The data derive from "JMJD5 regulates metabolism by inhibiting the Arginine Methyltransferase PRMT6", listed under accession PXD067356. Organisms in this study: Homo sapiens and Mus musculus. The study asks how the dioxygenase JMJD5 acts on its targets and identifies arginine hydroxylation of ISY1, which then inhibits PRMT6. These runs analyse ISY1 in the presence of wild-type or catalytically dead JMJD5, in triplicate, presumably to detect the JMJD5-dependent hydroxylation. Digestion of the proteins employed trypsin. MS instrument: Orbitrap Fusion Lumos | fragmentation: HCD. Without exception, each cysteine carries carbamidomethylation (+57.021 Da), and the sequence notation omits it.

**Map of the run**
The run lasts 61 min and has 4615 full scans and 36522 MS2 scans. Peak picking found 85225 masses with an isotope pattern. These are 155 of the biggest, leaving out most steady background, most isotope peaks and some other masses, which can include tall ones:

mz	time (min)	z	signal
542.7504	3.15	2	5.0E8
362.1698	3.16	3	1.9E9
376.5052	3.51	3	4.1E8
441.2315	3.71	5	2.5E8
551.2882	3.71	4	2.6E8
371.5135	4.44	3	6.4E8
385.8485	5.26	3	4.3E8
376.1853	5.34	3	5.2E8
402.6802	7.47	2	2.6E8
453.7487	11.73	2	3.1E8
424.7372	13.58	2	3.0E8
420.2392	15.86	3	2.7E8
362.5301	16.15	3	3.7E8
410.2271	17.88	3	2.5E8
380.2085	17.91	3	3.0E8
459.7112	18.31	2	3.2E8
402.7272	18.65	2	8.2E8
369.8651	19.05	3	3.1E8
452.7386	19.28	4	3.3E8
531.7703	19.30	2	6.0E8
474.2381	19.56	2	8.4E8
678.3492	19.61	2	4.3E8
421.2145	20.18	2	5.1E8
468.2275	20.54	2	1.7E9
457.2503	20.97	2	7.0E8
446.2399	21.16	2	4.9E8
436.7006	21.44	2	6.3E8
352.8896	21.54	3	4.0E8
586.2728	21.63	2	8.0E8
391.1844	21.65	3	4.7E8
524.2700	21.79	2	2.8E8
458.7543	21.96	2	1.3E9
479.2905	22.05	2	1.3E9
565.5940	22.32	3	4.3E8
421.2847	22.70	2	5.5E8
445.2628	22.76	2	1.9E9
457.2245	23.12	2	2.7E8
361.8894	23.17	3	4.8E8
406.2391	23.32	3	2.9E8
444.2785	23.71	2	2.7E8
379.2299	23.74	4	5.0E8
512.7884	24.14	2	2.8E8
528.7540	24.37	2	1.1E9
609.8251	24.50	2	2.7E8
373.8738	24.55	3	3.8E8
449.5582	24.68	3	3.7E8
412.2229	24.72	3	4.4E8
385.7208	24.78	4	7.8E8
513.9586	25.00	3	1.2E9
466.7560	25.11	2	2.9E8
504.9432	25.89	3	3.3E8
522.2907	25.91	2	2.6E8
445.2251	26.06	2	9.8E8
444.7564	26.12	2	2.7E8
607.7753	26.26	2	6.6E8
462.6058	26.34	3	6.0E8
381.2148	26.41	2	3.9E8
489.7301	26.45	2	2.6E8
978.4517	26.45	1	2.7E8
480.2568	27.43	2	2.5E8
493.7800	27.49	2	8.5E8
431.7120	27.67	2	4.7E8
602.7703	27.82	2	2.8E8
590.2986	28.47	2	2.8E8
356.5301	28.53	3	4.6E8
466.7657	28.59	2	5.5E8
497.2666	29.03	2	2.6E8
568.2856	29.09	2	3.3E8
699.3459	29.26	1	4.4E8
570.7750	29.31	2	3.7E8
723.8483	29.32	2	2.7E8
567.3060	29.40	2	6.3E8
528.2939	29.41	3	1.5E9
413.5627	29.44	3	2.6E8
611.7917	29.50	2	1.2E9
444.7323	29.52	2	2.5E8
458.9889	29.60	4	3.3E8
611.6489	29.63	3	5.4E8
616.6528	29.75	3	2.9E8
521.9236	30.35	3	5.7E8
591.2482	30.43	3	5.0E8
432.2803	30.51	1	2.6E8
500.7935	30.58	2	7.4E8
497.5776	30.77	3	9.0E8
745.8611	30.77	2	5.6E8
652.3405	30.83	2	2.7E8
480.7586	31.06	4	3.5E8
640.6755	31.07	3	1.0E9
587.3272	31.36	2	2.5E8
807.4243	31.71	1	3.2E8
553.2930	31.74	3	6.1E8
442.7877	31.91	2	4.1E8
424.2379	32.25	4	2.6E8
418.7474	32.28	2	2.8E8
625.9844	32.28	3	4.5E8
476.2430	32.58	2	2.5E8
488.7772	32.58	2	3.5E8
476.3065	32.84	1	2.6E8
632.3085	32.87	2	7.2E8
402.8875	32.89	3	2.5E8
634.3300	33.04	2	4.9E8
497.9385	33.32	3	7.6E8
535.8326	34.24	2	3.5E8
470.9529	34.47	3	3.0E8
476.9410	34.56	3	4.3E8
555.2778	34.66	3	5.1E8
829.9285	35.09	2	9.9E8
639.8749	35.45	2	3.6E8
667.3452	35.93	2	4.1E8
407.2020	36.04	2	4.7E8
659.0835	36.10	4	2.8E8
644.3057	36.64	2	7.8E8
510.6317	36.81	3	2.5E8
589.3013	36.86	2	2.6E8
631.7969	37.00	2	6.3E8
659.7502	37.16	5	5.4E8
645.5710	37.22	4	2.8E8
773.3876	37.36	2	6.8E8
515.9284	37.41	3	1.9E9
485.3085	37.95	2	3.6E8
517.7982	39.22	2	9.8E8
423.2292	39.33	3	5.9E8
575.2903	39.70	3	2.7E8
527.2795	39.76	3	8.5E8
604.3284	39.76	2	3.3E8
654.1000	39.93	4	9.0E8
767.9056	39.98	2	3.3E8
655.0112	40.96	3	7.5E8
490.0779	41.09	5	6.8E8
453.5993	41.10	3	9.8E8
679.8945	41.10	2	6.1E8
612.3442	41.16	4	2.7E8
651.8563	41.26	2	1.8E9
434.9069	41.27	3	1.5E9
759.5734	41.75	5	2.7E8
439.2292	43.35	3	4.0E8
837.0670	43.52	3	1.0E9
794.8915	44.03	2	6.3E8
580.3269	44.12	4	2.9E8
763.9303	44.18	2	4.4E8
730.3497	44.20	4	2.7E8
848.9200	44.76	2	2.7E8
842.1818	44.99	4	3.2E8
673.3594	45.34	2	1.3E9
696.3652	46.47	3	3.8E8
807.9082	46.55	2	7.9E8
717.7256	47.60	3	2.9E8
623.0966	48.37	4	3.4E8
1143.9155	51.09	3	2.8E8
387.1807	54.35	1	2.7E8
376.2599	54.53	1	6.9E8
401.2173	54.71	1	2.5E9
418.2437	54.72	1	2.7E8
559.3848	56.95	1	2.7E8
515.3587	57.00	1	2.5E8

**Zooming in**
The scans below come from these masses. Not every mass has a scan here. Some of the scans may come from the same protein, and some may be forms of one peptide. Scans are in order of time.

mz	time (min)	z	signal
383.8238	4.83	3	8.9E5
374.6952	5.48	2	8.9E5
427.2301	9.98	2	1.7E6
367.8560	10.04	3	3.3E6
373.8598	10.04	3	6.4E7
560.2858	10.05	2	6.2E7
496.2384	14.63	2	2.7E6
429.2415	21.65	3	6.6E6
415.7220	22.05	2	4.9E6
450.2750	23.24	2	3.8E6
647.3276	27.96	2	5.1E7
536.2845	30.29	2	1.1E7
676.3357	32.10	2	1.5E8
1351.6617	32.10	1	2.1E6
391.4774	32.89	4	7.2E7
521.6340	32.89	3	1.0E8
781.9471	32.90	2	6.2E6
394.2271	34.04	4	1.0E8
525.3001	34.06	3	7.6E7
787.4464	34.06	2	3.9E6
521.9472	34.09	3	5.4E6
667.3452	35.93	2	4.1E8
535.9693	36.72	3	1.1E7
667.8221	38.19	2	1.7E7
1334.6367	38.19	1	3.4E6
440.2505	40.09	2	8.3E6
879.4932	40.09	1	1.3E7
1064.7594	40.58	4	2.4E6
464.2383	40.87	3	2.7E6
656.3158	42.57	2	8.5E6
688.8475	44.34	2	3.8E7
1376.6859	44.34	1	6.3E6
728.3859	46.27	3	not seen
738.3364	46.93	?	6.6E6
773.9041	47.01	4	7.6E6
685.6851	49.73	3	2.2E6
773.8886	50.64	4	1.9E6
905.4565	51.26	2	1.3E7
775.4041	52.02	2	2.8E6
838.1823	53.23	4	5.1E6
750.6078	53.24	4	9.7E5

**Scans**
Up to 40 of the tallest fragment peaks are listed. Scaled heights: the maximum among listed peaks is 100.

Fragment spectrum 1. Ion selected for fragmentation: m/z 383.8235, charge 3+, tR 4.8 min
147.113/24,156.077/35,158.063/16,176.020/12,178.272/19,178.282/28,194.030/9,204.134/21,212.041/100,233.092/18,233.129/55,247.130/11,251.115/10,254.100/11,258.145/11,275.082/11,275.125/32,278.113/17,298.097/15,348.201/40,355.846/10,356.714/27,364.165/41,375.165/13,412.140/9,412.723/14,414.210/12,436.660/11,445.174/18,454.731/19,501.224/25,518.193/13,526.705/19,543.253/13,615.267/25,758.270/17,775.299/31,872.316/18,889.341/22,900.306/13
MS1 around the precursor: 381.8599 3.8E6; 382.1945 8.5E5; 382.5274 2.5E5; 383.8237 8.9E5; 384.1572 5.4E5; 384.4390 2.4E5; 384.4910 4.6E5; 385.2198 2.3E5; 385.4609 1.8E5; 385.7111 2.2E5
Leading candidate: PYNCNHCGK
Match probability: 0.99
Competing matches: none found
Peaks accounted for: [(233.129, "a(2)"), (364.165, "y(3)"), (775.299, "y(6)"), (501.224, "y(4)"), (615.267, "y(5)"), (147.113, "y(1)"), (889.341, "y(7)"), (204.134, "y(2)"), (526.705, "y(8)++"), (872.316, "y(7)-NH3"), (445.174, "y(7)++"), (758.270, "y(6)-NH3"), (278.113, "int. YN"), (298.097, "int. HC"), (375.165, "b(3)"), (518.193, "y(8)-NH3++"), (436.660, "y(7)-NH3++"), (275.082, "int. NC"), (251.115, "y(4)++"), (412.140, "int. CNH")]

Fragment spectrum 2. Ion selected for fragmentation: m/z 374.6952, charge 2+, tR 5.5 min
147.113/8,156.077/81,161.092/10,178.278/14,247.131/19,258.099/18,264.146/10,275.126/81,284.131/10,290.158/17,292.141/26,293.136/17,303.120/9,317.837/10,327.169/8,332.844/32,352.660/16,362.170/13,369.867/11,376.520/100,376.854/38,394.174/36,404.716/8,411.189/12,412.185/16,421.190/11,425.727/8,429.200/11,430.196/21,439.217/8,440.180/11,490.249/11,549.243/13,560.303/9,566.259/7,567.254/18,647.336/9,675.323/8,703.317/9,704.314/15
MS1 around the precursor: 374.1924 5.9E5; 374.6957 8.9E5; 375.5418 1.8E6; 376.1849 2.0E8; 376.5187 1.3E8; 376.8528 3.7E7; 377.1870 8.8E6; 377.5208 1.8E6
Leading candidate: TSGDLQK
Match probability: 0.90
Competing matches: none found
Peaks accounted for: [(161.092, "a(2)"), (560.303, "y(5)"), (647.336, "y(6)"), (147.113, "y(1)")]

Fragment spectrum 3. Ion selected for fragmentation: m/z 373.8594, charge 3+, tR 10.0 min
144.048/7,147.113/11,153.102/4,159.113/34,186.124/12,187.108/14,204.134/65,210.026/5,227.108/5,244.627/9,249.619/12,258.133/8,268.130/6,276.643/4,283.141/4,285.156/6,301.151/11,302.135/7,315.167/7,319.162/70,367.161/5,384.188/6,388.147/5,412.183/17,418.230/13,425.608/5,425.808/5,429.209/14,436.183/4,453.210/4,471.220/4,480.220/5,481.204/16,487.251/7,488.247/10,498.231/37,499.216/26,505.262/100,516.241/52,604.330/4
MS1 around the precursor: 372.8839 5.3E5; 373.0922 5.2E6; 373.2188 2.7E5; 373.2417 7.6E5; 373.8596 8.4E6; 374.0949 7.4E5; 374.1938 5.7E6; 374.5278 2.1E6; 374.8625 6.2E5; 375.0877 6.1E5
Leading candidate: KGENSVSVDGK
Match probability: 0.99
Competing matches: none found
Peaks accounted for: [(505.262, "y(5)"), (319.162, "y(3)"), (204.134, "y(2)"), (516.241, "b(5)"), (498.231, "b(5)-H2O"), (499.216, "b(5)-NH3"), (412.183, "b(4)-NH3"), (187.108, "y(2)-NH3"), (429.209, "b(4)"), (418.230, "y(4)"), (186.124, "b(2)"), (249.619, "b(5)-H2O++"), (147.113, "y(1)"), (301.151, "y(3)-H2O"), (488.247, "a(5)"), (302.135, "y(3)-NH3"), (487.251, "y(5)-H2O"), (315.167, "b(3)"), (388.147, "int. GENS"), (604.330, "y(6)")]

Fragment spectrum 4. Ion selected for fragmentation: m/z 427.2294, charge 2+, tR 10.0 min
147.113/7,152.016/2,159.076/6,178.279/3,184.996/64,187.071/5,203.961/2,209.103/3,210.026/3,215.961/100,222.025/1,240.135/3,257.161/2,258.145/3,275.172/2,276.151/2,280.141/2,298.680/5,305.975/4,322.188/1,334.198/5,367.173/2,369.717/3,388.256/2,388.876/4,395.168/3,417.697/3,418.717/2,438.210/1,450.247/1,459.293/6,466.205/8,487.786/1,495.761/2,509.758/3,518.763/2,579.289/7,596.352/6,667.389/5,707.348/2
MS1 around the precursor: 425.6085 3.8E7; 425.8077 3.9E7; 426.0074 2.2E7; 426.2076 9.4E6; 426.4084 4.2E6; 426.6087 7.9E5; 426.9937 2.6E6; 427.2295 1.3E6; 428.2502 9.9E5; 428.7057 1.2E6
Leading candidate: unidentified

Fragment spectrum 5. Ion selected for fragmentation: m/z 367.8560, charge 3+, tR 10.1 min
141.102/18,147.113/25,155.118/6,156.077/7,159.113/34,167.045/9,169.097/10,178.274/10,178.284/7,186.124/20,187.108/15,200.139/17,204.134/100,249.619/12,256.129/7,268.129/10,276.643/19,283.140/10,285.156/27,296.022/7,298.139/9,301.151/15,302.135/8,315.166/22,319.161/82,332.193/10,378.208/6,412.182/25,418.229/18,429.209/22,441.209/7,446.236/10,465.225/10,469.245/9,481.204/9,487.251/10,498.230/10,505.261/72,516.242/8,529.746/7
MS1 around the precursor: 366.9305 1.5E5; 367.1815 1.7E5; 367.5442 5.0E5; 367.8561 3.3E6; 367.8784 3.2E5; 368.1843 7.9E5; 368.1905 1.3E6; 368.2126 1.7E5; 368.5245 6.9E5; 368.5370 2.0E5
Compared with scan 3, the neutral mass is about 18.01 Da lighter. Recurring here: that scan's b(2), b(3), b(4), y(1), y(2), y(3), y(4) and y(5). Shifted by that mass: scan 3's b(5) to 498.230.
Leading candidate: KGENS[Dehydrated]VSVDGK
Match probability: 0.85
Competing matches: none found
Peaks accounted for: [(204.134, "y(2)"), (319.161, "y(3)"), (505.261, "y(5)"), (412.182, "b(4)-NH3"), (147.113, "y(1)"), (429.209, "b(4)"), (315.166, "b(3)"), (186.124, "b(2)"), (418.229, "y(4)"), (301.151, "y(3)-H2O"), (187.108, "y(2)-NH3"), (249.619, "b(5)++"), (487.251, "y(5)-H2O"), (169.097, "b(2)-NH3"), (283.140, "int. NS[Dehydrated]V"), (498.230, "b(5)"), (298.139, "b(3)-NH3"), (481.204, "b(5)-NH3"), (302.135, "y(3)-NH3"), (256.129, "int. S[Dehydrated]VS")]

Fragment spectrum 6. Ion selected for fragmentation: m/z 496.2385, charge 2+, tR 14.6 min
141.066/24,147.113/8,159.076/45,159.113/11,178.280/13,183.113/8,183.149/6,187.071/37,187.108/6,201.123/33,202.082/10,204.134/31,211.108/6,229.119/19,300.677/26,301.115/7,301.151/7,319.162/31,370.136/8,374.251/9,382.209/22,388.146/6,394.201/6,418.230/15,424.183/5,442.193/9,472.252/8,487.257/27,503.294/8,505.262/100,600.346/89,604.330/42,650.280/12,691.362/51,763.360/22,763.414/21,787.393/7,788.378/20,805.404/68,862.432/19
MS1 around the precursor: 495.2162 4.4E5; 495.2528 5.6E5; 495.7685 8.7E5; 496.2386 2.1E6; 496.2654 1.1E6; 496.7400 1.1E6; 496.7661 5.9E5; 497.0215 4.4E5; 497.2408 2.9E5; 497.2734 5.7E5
Compared with scan 3, this peptide measures about 128.09 Da lighter. Shared peaks include that scan's y(1), y(2), y(3), y(4), y(5) and y(6). Moved by the same mass: that scan's b(3) to 187.071 (b(2) here), b(4) to 301.115 (b(3) here), b(5) to 388.146 (b(4) here).
Leading candidate: GENSVSVDGK
Match probability: 0.99
Competing matches: none found
Peaks accounted for: [(505.262, "y(5)"), (805.404, "y(8)"), (691.362, "y(7)"), (159.076, "a(2)"), (604.330, "y(6)"), (187.071, "b(2)"), (204.134, "y(2)"), (319.162, "y(3)"), (788.378, "y(8)-NH3"), (418.230, "y(4)"), (202.082, "int. NS"), (370.136, "b(4)-H2O"), (147.113, "y(1)"), (787.393, "y(8)-H2O"), (301.151, "y(3)-H2O"), (301.115, "b(3)"), (394.201, "y(8)-H2O++"), (388.146, "b(4)"), (187.108, "y(2)-NH3")]
Further peaks fit a co-eluting peptide: EVYPEARK/2 at m/z 496.26, with b(2) 229.119, y(3) 374.251, y(4) 503.294, y(5) 600.346, y(6) 763.414

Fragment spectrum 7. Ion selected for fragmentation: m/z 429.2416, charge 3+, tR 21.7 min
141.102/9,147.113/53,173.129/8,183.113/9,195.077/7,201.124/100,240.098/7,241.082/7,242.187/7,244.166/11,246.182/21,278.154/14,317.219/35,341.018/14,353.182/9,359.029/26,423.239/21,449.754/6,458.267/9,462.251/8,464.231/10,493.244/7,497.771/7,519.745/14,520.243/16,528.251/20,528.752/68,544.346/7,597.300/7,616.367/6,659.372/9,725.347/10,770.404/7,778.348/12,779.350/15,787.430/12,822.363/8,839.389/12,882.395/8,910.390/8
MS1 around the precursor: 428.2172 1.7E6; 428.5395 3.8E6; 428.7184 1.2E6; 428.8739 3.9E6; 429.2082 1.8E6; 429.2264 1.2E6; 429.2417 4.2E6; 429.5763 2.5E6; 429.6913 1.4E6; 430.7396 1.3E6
Leading candidate: QELKQDNIAVK
Match probability: 0.99
Competing matches: none found
Peaks accounted for: [(147.113, "y(1)"), (317.219, "y(3)"), (246.182, "y(2)"), (423.239, "precursor-H2O+++"), (787.430, "y(7)"), (839.389, "b(7)-NH3"), (725.347, "b(6)-NH3"), (659.372, "y(6)"), (353.182, "b(3)-H2O"), (458.267, "y(8)++"), (240.098, "b(2)-H2O"), (241.082, "b(2)-NH3"), (544.346, "y(5)"), (770.404, "y(7)-NH3"), (449.754, "y(8)-NH3++")]

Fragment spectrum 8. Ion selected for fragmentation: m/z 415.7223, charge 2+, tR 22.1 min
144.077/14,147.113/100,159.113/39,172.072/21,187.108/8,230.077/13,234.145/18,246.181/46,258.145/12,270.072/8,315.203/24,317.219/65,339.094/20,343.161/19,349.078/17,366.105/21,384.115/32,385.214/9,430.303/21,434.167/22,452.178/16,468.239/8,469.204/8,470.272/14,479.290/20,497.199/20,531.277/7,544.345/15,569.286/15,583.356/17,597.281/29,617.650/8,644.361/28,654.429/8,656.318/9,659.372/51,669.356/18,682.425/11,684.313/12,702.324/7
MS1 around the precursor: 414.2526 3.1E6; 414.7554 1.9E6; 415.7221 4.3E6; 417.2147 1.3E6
Compared with scan 7, this peptide measures about 455.27 Da lighter. Shared peaks include that scan's y(1), y(2), y(3), y(5) and y(6).
Leading candidate: [Carbamyl]-QDNIAVK
Match probability: 0.75
Competing matches: none found
Peaks accounted for: [(147.113, "y(1)"), (317.219, "y(3)"), (659.372, "y(6)"), (246.181, "y(2)"), (384.115, "b(3)-NH3"), (430.303, "y(4)"), (172.072, "b(1)"), (497.199, "b(4)-NH3"), (343.161, "int. DNI"), (544.345, "y(5)"), (144.077, "a(1)"), (230.077, "int. DN"), (270.072, "b(2)-NH3")]

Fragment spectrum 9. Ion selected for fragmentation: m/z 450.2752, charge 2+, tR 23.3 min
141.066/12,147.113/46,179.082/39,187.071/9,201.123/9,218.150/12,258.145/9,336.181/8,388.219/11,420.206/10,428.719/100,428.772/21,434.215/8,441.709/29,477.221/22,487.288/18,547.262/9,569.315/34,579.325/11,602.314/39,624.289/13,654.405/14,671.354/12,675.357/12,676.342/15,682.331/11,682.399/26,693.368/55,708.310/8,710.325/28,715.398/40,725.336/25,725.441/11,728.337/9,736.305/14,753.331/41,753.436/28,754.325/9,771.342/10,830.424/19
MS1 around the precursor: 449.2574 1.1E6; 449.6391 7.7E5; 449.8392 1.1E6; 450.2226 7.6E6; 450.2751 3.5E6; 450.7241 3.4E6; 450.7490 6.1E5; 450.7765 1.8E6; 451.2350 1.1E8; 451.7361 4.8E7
Leading candidate: RGVGAGAIAK
Match probability: 0.90
Competing matches: none found
Peaks accounted for: [(147.113, "y(1)"), (569.315, "b(7)"), (753.436, "b(9)"), (682.399, "b(8)"), (654.405, "a(8)"), (218.150, "y(2)"), (725.441, "a(9)"), (201.123, "y(2)-NH3")]

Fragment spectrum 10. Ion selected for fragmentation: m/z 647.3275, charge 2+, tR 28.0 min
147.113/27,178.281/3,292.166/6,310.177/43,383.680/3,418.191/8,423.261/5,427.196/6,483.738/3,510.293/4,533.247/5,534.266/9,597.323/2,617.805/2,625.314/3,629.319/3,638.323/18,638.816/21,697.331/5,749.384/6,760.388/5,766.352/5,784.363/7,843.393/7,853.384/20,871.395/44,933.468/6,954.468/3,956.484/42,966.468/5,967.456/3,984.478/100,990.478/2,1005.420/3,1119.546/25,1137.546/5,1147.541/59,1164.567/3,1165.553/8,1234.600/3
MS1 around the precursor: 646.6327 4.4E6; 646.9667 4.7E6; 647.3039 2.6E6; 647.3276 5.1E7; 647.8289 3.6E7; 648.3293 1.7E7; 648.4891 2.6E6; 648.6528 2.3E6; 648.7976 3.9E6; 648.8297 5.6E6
Leading candidate: RFTEYSSLYK
Match probability: 0.99
Competing matches: none found
Peaks accounted for: [(984.478, "b(8)"), (1147.541, "b(9)"), (871.395, "b(7)"), (310.177, "y(2)"), (956.484, "a(8)"), (147.113, "y(1)"), (1119.546, "a(9)"), (638.816, "precursor-NH3++"), (853.384, "b(7)-H2O"), (638.323, "precursor-H2O++"), (534.266, "b(4)"), (784.363, "b(6)"), (292.166, "y(2)-H2O"), (427.196, "b(7)-H2O++"), (697.331, "b(5)"), (1137.546, "y(9)"), (423.261, "y(3)"), (966.468, "b(8)-H2O"), (766.352, "b(6)-H2O"), (760.388, "y(6)"), (510.293, "y(4)"), (483.738, "b(8)-H2O++"), (967.456, "b(8)-NH3"), (383.680, "b(6)-H2O++"), (597.323, "y(5)"), (990.478, "y(8)")]
Further peaks fit a co-eluting peptide: RFNDPSGCAPSPGAYDVK/3 at m/z 646.63, with b(4) 533.247, y(7) 749.384, y(9) 933.468, b(9) 1005.420

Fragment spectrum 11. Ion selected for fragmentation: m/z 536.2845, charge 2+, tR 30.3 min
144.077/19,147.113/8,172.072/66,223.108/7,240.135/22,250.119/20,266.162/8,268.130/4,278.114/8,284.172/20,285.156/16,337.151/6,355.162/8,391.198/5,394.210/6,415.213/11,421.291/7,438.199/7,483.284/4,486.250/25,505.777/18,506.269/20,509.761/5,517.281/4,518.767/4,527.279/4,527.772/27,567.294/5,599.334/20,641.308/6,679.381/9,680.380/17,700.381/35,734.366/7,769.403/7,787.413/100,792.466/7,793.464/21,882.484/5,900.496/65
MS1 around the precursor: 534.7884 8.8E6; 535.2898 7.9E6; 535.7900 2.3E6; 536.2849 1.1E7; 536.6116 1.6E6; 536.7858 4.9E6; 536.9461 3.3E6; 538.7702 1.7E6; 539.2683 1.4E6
Leading candidate: [Carbamyl]-QISTLAMHK
Match probability: 0.85
Competing matches: none found
Peaks accounted for: [(787.413, "y(7)"), (172.072, "b(1)"), (900.496, "y(8)"), (700.381, "y(6)"), (527.772, "precursor-NH3++"), (486.250, "y(4)"), (284.172, "y(2)"), (599.334, "y(5)"), (144.077, "a(1)"), (285.156, "b(2)"), (415.213, "y(3)"), (147.113, "y(1)"), (355.162, "b(3)-NH3"), (266.162, "y(2)-H2O"), (769.403, "y(7)-H2O"), (394.210, "y(7)++"), (882.484, "y(8)-H2O"), (268.130, "b(2)-NH3"), (527.279, "precursor-H2O++")]

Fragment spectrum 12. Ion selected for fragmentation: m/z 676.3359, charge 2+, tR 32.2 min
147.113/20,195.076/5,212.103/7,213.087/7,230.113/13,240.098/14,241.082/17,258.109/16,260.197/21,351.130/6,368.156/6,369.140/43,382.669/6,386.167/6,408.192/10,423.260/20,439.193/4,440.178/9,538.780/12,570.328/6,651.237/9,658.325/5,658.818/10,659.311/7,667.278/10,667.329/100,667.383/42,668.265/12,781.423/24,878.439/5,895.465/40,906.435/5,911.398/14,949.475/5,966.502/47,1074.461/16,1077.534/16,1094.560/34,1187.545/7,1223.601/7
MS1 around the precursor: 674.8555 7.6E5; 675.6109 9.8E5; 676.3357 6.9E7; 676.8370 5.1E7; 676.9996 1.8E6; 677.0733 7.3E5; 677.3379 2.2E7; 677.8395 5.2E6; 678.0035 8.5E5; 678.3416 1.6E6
Leading candidate: QEQANNPFYIK
Match probability: 0.99
Competing matches: none found
Peaks accounted for: [(667.329, "precursor-H2O++"), (966.502, "y(8)"), (369.140, "b(3)-NH3"), (667.383, "y(5)"), (895.465, "y(7)"), (1094.560, "y(9)"), (781.423, "y(6)"), (260.197, "y(2)"), (147.113, "y(1)"), (423.260, "y(3)"), (241.082, "b(2)-NH3"), (1074.461, "b(9)-H2O"), (258.109, "b(2)"), (1077.534, "y(9)-NH3"), (240.098, "b(2)-H2O"), (911.398, "b(8)-H2O"), (230.113, "a(2)"), (668.265, "b(6)-NH3"), (408.192, "int. PFY"), (667.278, "b(6)-H2O"), (440.178, "b(4)-NH3"), (1223.601, "y(10)"), (212.103, "int. NP"), (1187.545, "b(10)-H2O"), (368.156, "b(3)-H2O"), (386.167, "b(3)"), (570.328, "y(4)"), (878.439, "y(7)-NH3"), (949.475, "y(8)-NH3"), (439.193, "b(4)-H2O")]

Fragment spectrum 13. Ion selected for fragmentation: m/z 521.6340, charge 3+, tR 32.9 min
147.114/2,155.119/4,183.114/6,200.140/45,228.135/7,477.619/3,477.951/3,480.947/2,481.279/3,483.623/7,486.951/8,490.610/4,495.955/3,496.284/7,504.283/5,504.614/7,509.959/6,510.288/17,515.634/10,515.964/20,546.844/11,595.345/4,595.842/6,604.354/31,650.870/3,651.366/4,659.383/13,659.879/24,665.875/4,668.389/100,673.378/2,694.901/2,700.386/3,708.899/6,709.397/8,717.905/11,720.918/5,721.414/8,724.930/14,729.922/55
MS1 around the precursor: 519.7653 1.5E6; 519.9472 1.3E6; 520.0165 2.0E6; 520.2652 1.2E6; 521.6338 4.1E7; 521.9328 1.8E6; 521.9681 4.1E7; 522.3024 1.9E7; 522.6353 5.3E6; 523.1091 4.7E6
Leading candidate: NLQDLVRGIRNHK
Match probability: 0.90
Competing matches: none found
Peaks accounted for: [(668.389, "y(11)++"), (200.140, "a(2)"), (604.354, "y(10)++"), (659.879, "y(11)-NH3++"), (515.964, "precursor-NH3+++"), (724.930, "y(12)++"), (659.383, "y(11)-H2O++"), (546.844, "y(9)++"), (515.634, "precursor-H2O+++"), (709.397, "b(12)++ 13C"), (483.623, "y(12)+++"), (228.135, "b(2)"), (708.899, "b(12)++"), (595.842, "y(10)-NH3++"), (700.386, "b(12)-NH3++"), (147.114, "y(1)")]

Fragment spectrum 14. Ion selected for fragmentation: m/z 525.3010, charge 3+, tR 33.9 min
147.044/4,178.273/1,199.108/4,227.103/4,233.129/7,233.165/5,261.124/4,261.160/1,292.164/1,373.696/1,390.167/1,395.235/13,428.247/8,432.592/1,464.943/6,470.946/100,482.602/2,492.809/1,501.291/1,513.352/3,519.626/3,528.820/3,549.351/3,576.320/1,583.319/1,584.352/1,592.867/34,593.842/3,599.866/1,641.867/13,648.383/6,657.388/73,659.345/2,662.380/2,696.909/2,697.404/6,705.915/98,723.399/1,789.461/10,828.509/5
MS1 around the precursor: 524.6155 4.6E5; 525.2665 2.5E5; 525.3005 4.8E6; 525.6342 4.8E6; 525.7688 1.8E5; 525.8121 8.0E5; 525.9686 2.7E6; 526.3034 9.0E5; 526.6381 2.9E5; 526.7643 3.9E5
Leading candidate: YPESLRPAFPRLK
Match probability: 0.99
Competing matches: none found
Peaks accounted for: [(470.946, "y(12)+++"), (705.915, "y(12)++"), (657.388, "y(11)++"), (592.867, "y(10)++"), (233.129, "a(2)"), (697.404, "y(12)-NH3++"), (648.383, "y(11)-H2O++"), (828.509, "y(7)"), (261.124, "b(2)"), (227.103, "int. PE"), (199.108, "int. PE-CO"), (549.351, "y(9)++"), (513.352, "y(4)"), (519.626, "precursor-NH3+++"), (696.909, "y(12)-H2O++"), (492.809, "y(8)++"), (584.352, "y(10)-NH3++"), (373.696, "b(6)++"), (390.167, "b(3)"), (583.319, "int. PESLR")]

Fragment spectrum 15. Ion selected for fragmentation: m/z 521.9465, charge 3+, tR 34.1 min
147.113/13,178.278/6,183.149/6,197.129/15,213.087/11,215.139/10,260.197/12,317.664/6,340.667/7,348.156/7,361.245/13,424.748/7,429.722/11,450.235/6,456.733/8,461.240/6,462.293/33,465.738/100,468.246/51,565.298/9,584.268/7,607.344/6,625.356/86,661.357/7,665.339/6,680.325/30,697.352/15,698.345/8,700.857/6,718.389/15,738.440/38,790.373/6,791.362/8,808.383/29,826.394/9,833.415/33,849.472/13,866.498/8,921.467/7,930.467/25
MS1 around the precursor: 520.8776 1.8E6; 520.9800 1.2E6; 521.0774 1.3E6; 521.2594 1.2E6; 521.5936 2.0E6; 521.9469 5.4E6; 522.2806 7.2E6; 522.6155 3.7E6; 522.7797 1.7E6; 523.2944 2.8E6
Leading candidate: ELKDPDQLYTTLK
Match probability: 0.99
Competing matches: none found
Peaks accounted for: [(625.356, "y(5)"), (468.246, "b(4)-H2O"), (738.440, "y(6)"), (462.293, "y(4)"), (680.325, "b(6)-H2O"), (808.383, "b(7)-H2O"), (361.245, "y(3)"), (849.472, "y(7)-NH3"), (147.113, "y(1)"), (260.197, "y(2)"), (213.087, "int. DP"), (215.139, "a(2)"), (565.298, "b(5)-H2O"), (826.394, "b(7)"), (866.498, "y(7)"), (340.667, "b(6)-H2O++"), (661.357, "y(11)++"), (424.748, "y(7)-H2O++"), (921.467, "b(8)-H2O"), (607.344, "y(5)-H2O"), (461.240, "b(8)-H2O++"), (700.857, "b(12)-NH3++")]

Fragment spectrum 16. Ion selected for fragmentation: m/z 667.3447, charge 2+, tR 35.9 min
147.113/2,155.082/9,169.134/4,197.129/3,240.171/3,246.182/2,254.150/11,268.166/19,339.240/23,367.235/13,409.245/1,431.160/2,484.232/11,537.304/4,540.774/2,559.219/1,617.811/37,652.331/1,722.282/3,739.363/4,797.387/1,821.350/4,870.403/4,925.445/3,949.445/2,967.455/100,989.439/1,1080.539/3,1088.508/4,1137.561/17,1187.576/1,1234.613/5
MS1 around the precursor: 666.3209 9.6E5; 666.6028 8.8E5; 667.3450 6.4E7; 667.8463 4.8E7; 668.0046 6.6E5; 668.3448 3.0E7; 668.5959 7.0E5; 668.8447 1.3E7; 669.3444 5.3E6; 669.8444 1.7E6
Leading candidate: VPGLPMSDQYVK
Match probability: 0.99
Competing matches: none found
Peaks accounted for: [(967.455, "y(8)"), (617.811, "y(11)++"), (339.240, "a(4)"), (268.166, "int. PGL"), (1137.561, "y(10)"), (367.235, "b(4)"), (254.150, "b(3)"), (484.232, "y(8)++"), (155.082, "int. PG"), (1234.613, "y(11)"), (739.363, "y(6)"), (1088.508, "b(10)"), (870.403, "y(7)"), (537.304, "y(4)"), (169.134, "a(2)"), (197.129, "b(2)"), (722.282, "int. PMSDQY"), (1080.539, "y(9)"), (925.445, "b(9)"), (540.774, "y(9)++"), (147.113, "y(1)"), (246.182, "y(2)"), (949.445, "y(8)-H2O"), (431.160, "int. PMSD"), (1187.576, "b(11)"), (559.219, "int. PMSDQ"), (797.387, "b(8)"), (652.331, "y(5)"), (409.245, "y(3)")]

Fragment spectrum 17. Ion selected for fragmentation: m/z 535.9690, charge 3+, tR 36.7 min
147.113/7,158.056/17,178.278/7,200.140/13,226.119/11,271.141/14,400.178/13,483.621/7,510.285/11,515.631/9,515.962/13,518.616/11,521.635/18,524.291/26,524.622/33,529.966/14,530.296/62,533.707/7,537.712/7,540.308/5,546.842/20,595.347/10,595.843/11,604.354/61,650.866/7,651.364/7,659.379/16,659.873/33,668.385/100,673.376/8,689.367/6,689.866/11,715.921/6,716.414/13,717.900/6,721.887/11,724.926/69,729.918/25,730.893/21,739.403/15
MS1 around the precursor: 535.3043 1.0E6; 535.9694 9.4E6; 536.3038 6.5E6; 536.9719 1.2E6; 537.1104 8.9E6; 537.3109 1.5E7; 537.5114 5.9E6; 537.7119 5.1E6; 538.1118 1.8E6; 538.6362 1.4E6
Leading candidate: [Carbamyl]-NLQDLVRGIRNHK
Match probability: 0.40
Competing matches: none found
Peaks accounted for: [(668.385, "y(11)++"), (724.926, "y(12)++"), (530.296, "precursor-NH3+++"), (604.354, "y(10)++"), (659.873, "y(11)-NH3++"), (546.842, "y(9)++"), (158.056, "b(1)"), (659.379, "y(11)-H2O++"), (529.966, "precursor-H2O+++"), (271.141, "b(2)"), (716.414, "y(12)-NH3++"), (595.843, "b(10)-H2O++"), (721.887, "b(12)-NH3++"), (595.347, "y(10)-H2O++"), (147.113, "y(1)"), (483.621, "y(12)+++"), (715.921, "y(12)-H2O++")]

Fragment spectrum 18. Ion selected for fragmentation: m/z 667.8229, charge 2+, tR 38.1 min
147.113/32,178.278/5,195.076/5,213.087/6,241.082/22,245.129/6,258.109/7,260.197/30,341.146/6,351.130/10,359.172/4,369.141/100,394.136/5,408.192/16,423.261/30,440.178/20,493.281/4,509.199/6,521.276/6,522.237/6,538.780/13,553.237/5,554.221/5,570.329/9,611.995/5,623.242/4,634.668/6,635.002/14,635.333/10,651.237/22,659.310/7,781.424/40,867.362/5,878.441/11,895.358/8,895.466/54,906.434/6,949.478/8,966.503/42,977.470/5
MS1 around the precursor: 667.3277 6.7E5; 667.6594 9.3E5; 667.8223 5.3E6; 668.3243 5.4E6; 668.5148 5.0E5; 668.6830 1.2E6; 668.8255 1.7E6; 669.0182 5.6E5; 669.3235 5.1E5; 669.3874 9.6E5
Compared with scan 12, this peptide measures about 17.03 Da lighter. The peaks in common include that scan's y(1), y(2), y(3), y(4), y(6), y(7) and y(8). Shifted by that mass: that scan's b(2) to 241.082, b(3) to 369.141.
Leading candidate: [Gln->pyro-Glu]-QEQANNPFYIK
Match probability: 0.99
Competing matches: none found
Peaks accounted for: [(369.141, "b(3)"), (895.466, "y(7)"), (966.503, "y(8)"), (781.424, "y(6)"), (147.113, "y(1)"), (260.197, "y(2)"), (423.261, "y(3)"), (651.237, "b(6)-NH3"), (241.082, "b(2)"), (440.178, "b(4)"), (408.192, "int. PFY"), (878.441, "y(7)-NH3"), (351.130, "b(3)-H2O"), (570.329, "y(4)"), (895.358, "b(8)-NH3"), (949.478, "y(8)-NH3"), (258.109, "int. EQ"), (659.310, "precursor-NH3++"), (245.129, "int. PF"), (341.146, "a(3)"), (521.276, "int. PFYI"), (522.237, "int. NPFY"), (213.087, "a(2)"), (554.221, "b(5)"), (359.172, "int. NPF")]

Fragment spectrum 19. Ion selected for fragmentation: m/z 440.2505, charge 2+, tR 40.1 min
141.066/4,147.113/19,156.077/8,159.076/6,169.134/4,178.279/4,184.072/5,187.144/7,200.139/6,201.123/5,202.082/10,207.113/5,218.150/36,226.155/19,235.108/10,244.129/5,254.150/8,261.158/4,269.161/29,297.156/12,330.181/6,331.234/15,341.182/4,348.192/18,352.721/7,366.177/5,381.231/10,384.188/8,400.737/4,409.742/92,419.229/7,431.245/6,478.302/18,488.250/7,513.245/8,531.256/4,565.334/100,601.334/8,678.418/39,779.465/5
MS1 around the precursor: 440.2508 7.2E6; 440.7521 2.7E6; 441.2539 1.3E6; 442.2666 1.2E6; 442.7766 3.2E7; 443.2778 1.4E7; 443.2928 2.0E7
Leading candidate: [Carbamyl]-GTLSFIAK
Match probability: 0.90
Competing matches: none found
Peaks accounted for: [(565.334, "y(5)"), (678.418, "y(6)"), (218.150, "y(2)"), (147.113, "y(1)"), (348.192, "int. LSF"), (478.302, "y(4)"), (331.234, "y(3)"), (297.156, "b(3)-H2O"), (202.082, "b(2)"), (381.231, "y(7)-H2O++"), (235.108, "int. SF"), (384.188, "b(4)-H2O"), (419.229, "int. SFIA"), (330.181, "int. LSF-H2O"), (200.139, "y(2)-H2O"), (431.245, "precursor-H2O++"), (779.465, "y(7)"), (184.072, "b(2)-H2O"), (201.123, "y(2)-NH3"), (207.113, "int. SF-CO"), (261.158, "int. FI"), (531.256, "b(5)-H2O")]

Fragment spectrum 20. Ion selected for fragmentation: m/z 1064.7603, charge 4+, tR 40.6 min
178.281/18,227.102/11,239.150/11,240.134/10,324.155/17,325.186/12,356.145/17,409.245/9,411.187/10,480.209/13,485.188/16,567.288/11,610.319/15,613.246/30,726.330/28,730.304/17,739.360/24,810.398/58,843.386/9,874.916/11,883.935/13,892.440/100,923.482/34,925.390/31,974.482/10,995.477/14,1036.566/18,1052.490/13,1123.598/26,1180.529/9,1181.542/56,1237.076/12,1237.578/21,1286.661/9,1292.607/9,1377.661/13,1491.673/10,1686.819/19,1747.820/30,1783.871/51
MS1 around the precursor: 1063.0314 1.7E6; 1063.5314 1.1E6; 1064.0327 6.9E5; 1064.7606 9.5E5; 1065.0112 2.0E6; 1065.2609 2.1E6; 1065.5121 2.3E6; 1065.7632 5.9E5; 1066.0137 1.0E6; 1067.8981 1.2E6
Leading candidate: KQPPGSEEAAGEPVQNGAPEEEQLPPESSYSLLAENSYVK
Match probability: 0.90
Competing matches: none found
Peaks accounted for: [(892.440, "y(16)++"), (810.398, "y(7)"), (1181.542, "b(12)"), (1783.871, "y(16)"), (923.482, "y(8)"), (1747.820, "b(18)"), (613.246, "int. PEEEQ"), (726.330, "int. PEEEQL"), (1123.598, "y(10)"), (739.360, "y(6)"), (1237.578, "b(24)++ 13C"), (1686.819, "y(15)"), (1036.566, "y(9)"), (356.145, "int. PEE"), (324.155, "int. PPE"), (485.188, "int. PEEE"), (610.319, "y(5)"), (995.477, "b(10)"), (1377.661, "b(14)"), (1052.490, "b(11)"), (883.935, "y(16)-NH3++"), (1237.076, "b(24)++"), (325.186, "int. PVQ"), (227.102, "int. EP"), (567.288, "int. PVQNGA"), (239.150, "b(2)-H2O"), (240.134, "b(2)-NH3"), (411.187, "int. PPES"), (1180.529, "b(23)++"), (409.245, "y(3)"), (1286.661, "y(11)")]

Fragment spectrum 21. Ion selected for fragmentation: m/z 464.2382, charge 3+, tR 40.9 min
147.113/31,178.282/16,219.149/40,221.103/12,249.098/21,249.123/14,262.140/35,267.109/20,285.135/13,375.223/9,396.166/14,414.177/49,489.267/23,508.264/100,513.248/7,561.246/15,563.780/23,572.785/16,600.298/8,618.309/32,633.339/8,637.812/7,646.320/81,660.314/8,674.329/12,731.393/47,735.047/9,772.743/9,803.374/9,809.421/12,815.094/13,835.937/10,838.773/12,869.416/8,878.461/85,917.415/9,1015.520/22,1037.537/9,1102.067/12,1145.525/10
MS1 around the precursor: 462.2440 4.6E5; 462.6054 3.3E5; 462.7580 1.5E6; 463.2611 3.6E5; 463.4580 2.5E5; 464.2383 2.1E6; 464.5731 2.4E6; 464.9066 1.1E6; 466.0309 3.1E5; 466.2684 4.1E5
Leading candidate: VFEHFLENLDK
Match probability: 0.99
Competing matches: none found
Peaks accounted for: [(508.264, "y(8)++"), (878.461, "y(7)"), (646.320, "y(10)++"), (414.177, "int. FEH"), (731.393, "y(6)"), (219.149, "a(2)"), (262.140, "y(2)"), (618.309, "y(5)"), (147.113, "y(1)"), (563.780, "y(9)-H2O++"), (489.267, "y(4)"), (1015.520, "y(8)"), (249.098, "int. EH-H2O"), (267.109, "int. EH"), (572.785, "y(9)++"), (561.246, "int. FEHF"), (396.166, "int. FEH-H2O"), (285.135, "int. HF"), (375.223, "y(3)"), (660.314, "b(5)"), (600.298, "y(5)-H2O"), (637.812, "y(10)-NH3++"), (513.248, "b(4)")]

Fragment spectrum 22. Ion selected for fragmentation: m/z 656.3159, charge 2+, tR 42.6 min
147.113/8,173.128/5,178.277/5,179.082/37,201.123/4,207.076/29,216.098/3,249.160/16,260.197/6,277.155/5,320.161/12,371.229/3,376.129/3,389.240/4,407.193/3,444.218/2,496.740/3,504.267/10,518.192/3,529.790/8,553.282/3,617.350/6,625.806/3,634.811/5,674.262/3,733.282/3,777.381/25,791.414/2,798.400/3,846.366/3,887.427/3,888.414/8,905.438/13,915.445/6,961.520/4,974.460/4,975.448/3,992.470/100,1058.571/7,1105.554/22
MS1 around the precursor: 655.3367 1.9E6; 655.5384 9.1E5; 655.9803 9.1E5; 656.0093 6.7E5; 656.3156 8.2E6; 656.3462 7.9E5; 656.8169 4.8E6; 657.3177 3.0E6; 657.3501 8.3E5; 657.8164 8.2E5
Leading candidate: [Carbamyl]-YISQCIDEIK
Match probability: 0.65
Competing matches: none found
Peaks accounted for: [(992.470, "y(8)"), (179.082, "a(1)"), (207.076, "b(1)"), (777.381, "y(6)"), (1105.554, "y(9)"), (905.438, "y(7)"), (320.161, "b(2)"), (504.267, "y(4)"), (888.414, "y(7)-NH3"), (147.113, "y(1)"), (260.197, "y(2)"), (617.350, "y(5)"), (173.128, "int. IS-CO"), (974.460, "y(8)-H2O"), (201.123, "int. IS"), (389.240, "y(3)"), (518.192, "int. CIDE"), (216.098, "int. SQ"), (496.740, "y(8)++"), (371.229, "y(3)-H2O"), (975.448, "y(8)-NH3"), (376.129, "int. SQC"), (887.427, "y(7)-H2O"), (553.282, "y(9)++"), (407.193, "b(3)"), (444.218, "y(7)-H2O++")]

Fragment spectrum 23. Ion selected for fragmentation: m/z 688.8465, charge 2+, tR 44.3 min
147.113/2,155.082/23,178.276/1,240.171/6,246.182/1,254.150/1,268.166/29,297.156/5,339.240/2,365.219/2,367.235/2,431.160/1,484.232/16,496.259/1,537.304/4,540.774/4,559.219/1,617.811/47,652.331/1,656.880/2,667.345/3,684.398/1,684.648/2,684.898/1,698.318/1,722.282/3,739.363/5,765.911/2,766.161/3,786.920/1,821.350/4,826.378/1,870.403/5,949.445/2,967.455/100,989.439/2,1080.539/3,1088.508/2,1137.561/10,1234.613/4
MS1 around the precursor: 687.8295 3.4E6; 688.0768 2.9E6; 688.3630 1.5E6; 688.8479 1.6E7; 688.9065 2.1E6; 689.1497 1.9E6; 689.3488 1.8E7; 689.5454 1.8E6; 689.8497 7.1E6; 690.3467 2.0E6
Compared with scan 16, the neutral mass is about 43.00 Da heavier. Recurring here: that scan's y(7), y(8), y(8)++, y(9), y(9)++, y(10), y(11) and y(11)++. Shifted by that mass: scan 16's b(3) to 297.156.
Leading candidate: [Carbamyl]-VPGLPMSDQYVK
Match probability: 0.90
Competing matches: none found
Peaks accounted for: [(967.455, "y(8)"), (617.811, "y(11)++"), (268.166, "int. PGL"), (155.082, "int. PG"), (484.232, "y(8)++"), (1137.561, "y(10)"), (739.363, "y(6)"), (870.403, "y(7)"), (297.156, "b(3)"), (540.774, "y(9)++"), (537.304, "y(4)"), (1234.613, "y(11)"), (1080.539, "y(9)"), (722.282, "int. PMSDQY"), (147.113, "y(1)"), (365.219, "int. PGLP"), (949.445, "y(8)-H2O"), (431.160, "int. PMSD"), (559.219, "int. PMSDQ"), (652.331, "y(5)"), (246.182, "y(2)"), (496.259, "int. PGLPM")]

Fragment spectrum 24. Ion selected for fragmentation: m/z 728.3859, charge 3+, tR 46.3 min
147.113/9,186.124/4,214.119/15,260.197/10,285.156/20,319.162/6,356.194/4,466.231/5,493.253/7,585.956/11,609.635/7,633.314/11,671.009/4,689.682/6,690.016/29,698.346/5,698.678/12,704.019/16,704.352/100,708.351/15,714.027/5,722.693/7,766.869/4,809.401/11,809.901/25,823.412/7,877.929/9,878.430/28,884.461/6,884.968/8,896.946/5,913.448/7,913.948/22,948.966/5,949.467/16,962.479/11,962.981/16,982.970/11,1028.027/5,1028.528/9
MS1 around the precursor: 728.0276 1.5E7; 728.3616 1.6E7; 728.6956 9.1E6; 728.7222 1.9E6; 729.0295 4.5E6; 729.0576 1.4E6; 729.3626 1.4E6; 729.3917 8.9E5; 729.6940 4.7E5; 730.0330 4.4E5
Leading candidate: KSEAPDYYEVIRFPIDLK
Match probability: 0.60
Competing matches: none found
Peaks accounted for: [(962.981, "b(16)++ 13C"), (962.479, "b(16)++"), (260.197, "y(2)"), (1028.528, "y(17)++ 13C"), (147.113, "y(1)"), (1028.027, "y(17)++")]

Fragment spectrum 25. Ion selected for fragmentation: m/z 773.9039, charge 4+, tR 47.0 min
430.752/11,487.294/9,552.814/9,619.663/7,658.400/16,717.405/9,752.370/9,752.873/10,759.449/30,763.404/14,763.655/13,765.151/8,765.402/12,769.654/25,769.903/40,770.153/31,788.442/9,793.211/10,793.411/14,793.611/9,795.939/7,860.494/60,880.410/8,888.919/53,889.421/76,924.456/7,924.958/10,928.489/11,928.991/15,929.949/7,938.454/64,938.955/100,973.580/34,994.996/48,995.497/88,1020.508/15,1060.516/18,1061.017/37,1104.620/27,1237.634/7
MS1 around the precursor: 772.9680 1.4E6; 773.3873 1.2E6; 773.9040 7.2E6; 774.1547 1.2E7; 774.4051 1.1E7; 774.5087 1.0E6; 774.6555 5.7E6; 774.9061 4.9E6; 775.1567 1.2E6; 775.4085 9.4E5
Leading candidate: no reliable match

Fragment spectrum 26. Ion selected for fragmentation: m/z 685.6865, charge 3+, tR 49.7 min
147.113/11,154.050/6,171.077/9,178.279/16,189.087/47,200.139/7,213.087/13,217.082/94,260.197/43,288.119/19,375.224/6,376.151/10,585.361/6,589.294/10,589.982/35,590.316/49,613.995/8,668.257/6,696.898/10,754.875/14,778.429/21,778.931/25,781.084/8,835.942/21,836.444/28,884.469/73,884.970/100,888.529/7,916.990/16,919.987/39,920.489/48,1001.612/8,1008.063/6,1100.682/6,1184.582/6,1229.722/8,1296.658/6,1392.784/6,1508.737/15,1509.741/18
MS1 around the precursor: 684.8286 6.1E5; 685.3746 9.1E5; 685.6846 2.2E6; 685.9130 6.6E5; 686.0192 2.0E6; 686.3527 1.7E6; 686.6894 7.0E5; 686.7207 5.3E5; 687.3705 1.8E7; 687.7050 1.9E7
Leading candidate: SEAPDYYEVIRFPIDLK
Match probability: 0.99
Competing matches: none found
Peaks accounted for: [(884.970, "y(14)++ 13C"), (217.082, "b(2)"), (884.469, "y(14)++"), (590.316, "y(14)+++ 13C"), (920.489, "y(15)++ 13C"), (189.087, "a(2)"), (260.197, "y(2)"), (919.987, "y(15)++"), (589.982, "y(14)+++"), (836.444, "y(13)++ 13C"), (778.931, "y(12)++ 13C"), (835.942, "y(13)++"), (778.429, "y(12)++"), (288.119, "b(3)"), (213.087, "int. PD"), (147.113, "y(1)"), (696.898, "y(11)++"), (376.151, "int. PDY"), (1229.722, "y(10)"), (1001.612, "y(8)"), (888.529, "y(7)"), (668.257, "int. PDYYE"), (1100.682, "y(9)"), (585.361, "y(5)"), (1392.784, "y(11)"), (375.224, "y(3)")]

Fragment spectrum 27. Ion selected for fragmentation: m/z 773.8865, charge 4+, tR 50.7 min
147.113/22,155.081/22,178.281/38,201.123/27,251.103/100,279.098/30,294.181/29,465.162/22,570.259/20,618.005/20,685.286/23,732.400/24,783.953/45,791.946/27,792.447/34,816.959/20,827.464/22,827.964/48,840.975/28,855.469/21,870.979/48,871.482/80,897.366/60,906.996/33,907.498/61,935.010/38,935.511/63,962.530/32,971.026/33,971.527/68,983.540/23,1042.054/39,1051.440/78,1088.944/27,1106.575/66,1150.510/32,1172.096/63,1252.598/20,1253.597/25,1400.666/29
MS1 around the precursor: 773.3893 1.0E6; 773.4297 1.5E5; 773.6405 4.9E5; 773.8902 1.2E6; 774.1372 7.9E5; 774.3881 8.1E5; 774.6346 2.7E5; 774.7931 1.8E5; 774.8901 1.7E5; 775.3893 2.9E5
Leading candidate: DYEGATLMECELNPRIPYTELSHIIK
Match probability: 0.90
Competing matches: none found
Peaks accounted for: [(251.103, "a(2)"), (1106.575, "y(18)++"), (1172.096, "y(19)++"), (783.953, "y(13)++"), (1042.054, "y(17)++"), (279.098, "b(2)"), (840.975, "y(14)++"), (147.113, "y(1)"), (465.162, "b(4)")]

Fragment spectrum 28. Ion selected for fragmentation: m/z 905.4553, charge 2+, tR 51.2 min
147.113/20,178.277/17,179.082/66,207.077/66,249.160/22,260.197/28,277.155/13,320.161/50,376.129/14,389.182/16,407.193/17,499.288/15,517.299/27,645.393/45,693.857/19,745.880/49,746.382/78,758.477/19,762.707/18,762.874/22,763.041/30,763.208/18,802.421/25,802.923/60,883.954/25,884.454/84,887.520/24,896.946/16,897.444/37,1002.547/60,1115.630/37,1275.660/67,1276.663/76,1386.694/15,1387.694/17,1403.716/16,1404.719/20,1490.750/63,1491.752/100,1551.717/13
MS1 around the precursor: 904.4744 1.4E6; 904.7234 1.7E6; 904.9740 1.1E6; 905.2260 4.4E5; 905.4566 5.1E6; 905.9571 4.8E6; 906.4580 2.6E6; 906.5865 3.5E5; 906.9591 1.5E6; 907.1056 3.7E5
Leading candidate: [Carbamyl]-YISQCIDEIKQELK
Match probability: 0.90
Competing matches: none found
Peaks accounted for: [(1491.752, "y(12) 13C"), (746.382, "y(12)++ 13C"), (1276.663, "y(10) 13C"), (1275.660, "y(10)"), (207.077, "b(1)"), (179.082, "a(1)"), (1490.750, "y(12)"), (1002.547, "y(8)"), (320.161, "b(2)"), (745.880, "y(12)++"), (645.393, "y(5)"), (1115.630, "y(9)"), (260.197, "y(2)"), (517.299, "y(4)"), (802.421, "y(13)++"), (887.520, "y(7)"), (1404.719, "y(11) 13C"), (147.113, "y(1)"), (758.477, "y(6)"), (693.857, "y(11)-NH3++"), (1387.694, "y(11)-NH3 13C"), (407.193, "b(3)"), (896.946, "precursor-NH3++"), (389.182, "b(3)-H2O"), (1403.716, "y(11)"), (499.288, "y(4)-H2O"), (1386.694, "y(11)-NH3"), (376.129, "int. SQC")]

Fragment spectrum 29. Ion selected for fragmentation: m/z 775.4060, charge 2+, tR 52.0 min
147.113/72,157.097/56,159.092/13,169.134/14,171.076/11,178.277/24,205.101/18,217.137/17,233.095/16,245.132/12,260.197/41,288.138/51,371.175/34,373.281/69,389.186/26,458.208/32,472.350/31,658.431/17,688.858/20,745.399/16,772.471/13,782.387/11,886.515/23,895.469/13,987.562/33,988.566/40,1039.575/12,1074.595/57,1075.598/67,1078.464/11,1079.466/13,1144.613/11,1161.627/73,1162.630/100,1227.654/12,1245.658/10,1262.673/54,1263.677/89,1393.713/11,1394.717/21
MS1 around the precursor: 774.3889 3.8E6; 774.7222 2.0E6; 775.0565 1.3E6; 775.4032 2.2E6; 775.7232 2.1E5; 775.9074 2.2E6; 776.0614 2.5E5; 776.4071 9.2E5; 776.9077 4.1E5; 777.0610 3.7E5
Leading candidate: [Carbamyl]-LMTSSTNNWVLIK
Match probability: 0.85
Competing matches: none found
Peaks accounted for: [(1162.630, "y(10) 13C"), (1161.627, "y(10)"), (147.113, "y(1)"), (373.281, "y(3)"), (1075.598, "y(9) 13C"), (1074.595, "y(9)"), (157.097, "b(1)"), (1262.673, "y(11)"), (288.138, "b(2)"), (260.197, "y(2)"), (988.566, "y(8) 13C"), (371.175, "b(3)-H2O"), (987.562, "y(8)"), (458.208, "b(4)-H2O"), (472.350, "y(4)"), (389.186, "b(3)"), (886.515, "y(7)"), (205.101, "int. MT-CO"), (658.431, "y(5)"), (233.095, "int. MT"), (1079.466, "b(9) 13C"), (159.092, "imm W"), (772.471, "y(6)"), (1393.713, "y(12)"), (1078.464, "b(9)"), (1245.658, "y(11)-NH3")]

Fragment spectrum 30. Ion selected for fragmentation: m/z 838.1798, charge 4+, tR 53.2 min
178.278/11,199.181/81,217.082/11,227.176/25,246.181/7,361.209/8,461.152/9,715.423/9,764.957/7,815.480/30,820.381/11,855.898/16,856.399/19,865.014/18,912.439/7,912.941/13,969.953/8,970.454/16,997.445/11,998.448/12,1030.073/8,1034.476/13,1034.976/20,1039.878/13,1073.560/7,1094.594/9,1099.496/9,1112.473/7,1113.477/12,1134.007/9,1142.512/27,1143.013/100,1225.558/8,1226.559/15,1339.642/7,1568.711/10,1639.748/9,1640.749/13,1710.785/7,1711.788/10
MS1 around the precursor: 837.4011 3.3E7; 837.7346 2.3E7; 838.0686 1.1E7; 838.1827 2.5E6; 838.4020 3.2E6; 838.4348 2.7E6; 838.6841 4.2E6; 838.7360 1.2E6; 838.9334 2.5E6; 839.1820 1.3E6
Leading candidate: MTCDIRGSLQEDSQVTVAIVLENRSSSILK
Match probability: 0.90
Competing matches: none found
Peaks accounted for: [(815.480, "y(15)++"), (865.014, "y(16)++"), (1034.476, "b(9)"), (1039.878, "y(28)+++"), (715.423, "y(13)++"), (1094.594, "y(20)++"), (1030.073, "y(19)++"), (764.957, "y(14)++"), (1073.560, "y(29)+++")]

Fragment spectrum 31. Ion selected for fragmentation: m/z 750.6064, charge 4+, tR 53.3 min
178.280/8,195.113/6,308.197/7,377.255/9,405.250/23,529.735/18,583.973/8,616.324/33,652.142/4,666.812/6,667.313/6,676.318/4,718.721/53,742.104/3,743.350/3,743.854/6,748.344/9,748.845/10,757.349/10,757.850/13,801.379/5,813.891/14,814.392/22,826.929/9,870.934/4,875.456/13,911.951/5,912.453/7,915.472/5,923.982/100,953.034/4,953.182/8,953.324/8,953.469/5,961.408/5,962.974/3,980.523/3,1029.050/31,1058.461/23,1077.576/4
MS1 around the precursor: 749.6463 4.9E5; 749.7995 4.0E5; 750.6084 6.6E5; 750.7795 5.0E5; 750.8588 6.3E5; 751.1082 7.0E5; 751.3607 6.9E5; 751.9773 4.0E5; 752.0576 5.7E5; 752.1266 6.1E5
Leading candidate: LDFRLHFSCSSYLITTPCYSDAFAK
Match probability: 0.60
Competing matches: none found
Peaks accounted for: [(1058.461, "y(9)"), (814.392, "b(13)++ 13C"), (529.735, "y(9)++"), (813.891, "b(13)++"), (757.850, "b(12)++ 13C"), (748.845, "b(12)-H2O++ 13C"), (757.349, "b(12)++"), (748.344, "b(12)-H2O++"), (912.453, "b(15)-H2O++ 13C"), (667.313, "b(11)-H2O++ 13C"), (666.812, "b(11)-H2O++"), (911.951, "b(15)-H2O++"), (801.379, "y(7)"), (961.408, "y(8)"), (962.974, "b(16)-NH3++")]

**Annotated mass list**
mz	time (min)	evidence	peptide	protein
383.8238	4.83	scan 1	PYNCNHCGK	ZNF143
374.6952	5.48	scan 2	TSGDLQK	ZNF143 (or a close relative)
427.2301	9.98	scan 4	not assigned	-
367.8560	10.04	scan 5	KGENS[Dehydrated]VSVDGK	AP3D1
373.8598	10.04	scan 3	KGENSVSVDGK	AP3D1
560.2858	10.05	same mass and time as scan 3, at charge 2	KGENSVSVDGK	AP3D1
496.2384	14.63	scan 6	GENSVSVDGK	AP3D1
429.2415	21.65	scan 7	QELKQDNIAVK	AP3D1
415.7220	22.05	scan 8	[Carbamyl]-QDNIAVK (uncertain)	AP3D1, if the peptide is right
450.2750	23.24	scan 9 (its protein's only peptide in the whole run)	RGVGAGAIAK	SNF8 (rests on one peptide)
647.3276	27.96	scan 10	RFTEYSSLYK	ZNF143 (or a close relative)
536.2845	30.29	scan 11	[Carbamyl]-QISTLAMHK	ZNF143
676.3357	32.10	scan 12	QEQANNPFYIK	AP3D1
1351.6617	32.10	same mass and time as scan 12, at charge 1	QEQANNPFYIK	AP3D1
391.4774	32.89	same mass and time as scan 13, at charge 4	NLQDLVRGIRNHK	AP3D1
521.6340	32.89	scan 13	NLQDLVRGIRNHK	AP3D1
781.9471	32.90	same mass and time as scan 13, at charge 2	NLQDLVRGIRNHK	AP3D1
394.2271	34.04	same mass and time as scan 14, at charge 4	YPESLRPAFPRLK	AP3D1
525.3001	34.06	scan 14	YPESLRPAFPRLK	AP3D1
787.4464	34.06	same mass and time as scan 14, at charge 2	YPESLRPAFPRLK	AP3D1
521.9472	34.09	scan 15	ELKDPDQLYTTLK	KAT2A
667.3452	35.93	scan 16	VPGLPMSDQYVK	AP3D1
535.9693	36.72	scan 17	[Carbamyl]-NLQDLVRGIRNHK (only a guess)	AP3D1, if the peptide is right
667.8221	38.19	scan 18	[Gln->pyro-Glu]-QEQANNPFYIK	AP3D1
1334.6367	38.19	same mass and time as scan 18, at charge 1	[Gln->pyro-Glu]-QEQANNPFYIK	AP3D1
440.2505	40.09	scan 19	[Carbamyl]-GTLSFIAK	AP3D1
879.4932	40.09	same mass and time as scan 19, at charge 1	[Carbamyl]-GTLSFIAK	AP3D1
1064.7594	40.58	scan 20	KQPPGSEEAAGEPVQNGAPEEEQLPPESSYSLLAENSYVK	AP3D1
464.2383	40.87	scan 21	VFEHFLENLDK	PRIM1
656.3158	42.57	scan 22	[Carbamyl]-YISQCIDEIK (uncertain)	AP3D1, if the peptide is right
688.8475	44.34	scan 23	[Carbamyl]-VPGLPMSDQYVK	AP3D1
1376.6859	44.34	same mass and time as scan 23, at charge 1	[Carbamyl]-VPGLPMSDQYVK	AP3D1
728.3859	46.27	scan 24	KSEAPDYYEVIRFPIDLK (uncertain)	KAT2A, if the peptide is right
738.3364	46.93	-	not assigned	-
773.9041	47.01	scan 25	not assigned	-
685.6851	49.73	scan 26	SEAPDYYEVIRFPIDLK	KAT2A
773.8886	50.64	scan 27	DYEGATLMECELNPRIPYTELSHIIK	KAT2A
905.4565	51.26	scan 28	[Carbamyl]-YISQCIDEIKQELK	AP3D1
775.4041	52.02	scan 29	[Carbamyl]-LMTSSTNNWVLIK	AP3D1
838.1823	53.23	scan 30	MTCDIRGSLQEDSQVTVAIVLENRSSSILK	AP3D1
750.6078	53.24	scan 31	LDFRLHFSCSSYLITTPCYSDAFAK (uncertain)	AP3D1, if the peptide is right

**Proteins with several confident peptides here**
- Scans 1, 2, 10 and 11: 4 peptides of Zinc finger protein 143 (ZNF143, P52747). These scans cover residues 310-316, 397-406, 416-424 and 428-436 of its 638 residues. 2 of the peptides could also come from a close relative.
- Scans 3, 5, 6, 7, 12, 13, 14, 16, 18, 19, 20, 23, 28, 29 and 30: 12 peptides of AP-3 complex subunit delta-1 (AP3D1, O14617). These scans cover residues 17-29, 35-55, 177-189, 228-240, 674-684, 715-726, 893-962, 1019-1026 and 1122-1132 of its 1153 residues. Scans 8, 17, 22 and 31 may belong here too.
- Scans 15, 26 and 27: 3 peptides of Histone acetyltransferase KAT2A (KAT2A, Q92830). These scans cover residues 644-669, 726-738 and 760-776 of its 837 residues. Scan 24 may belong here too.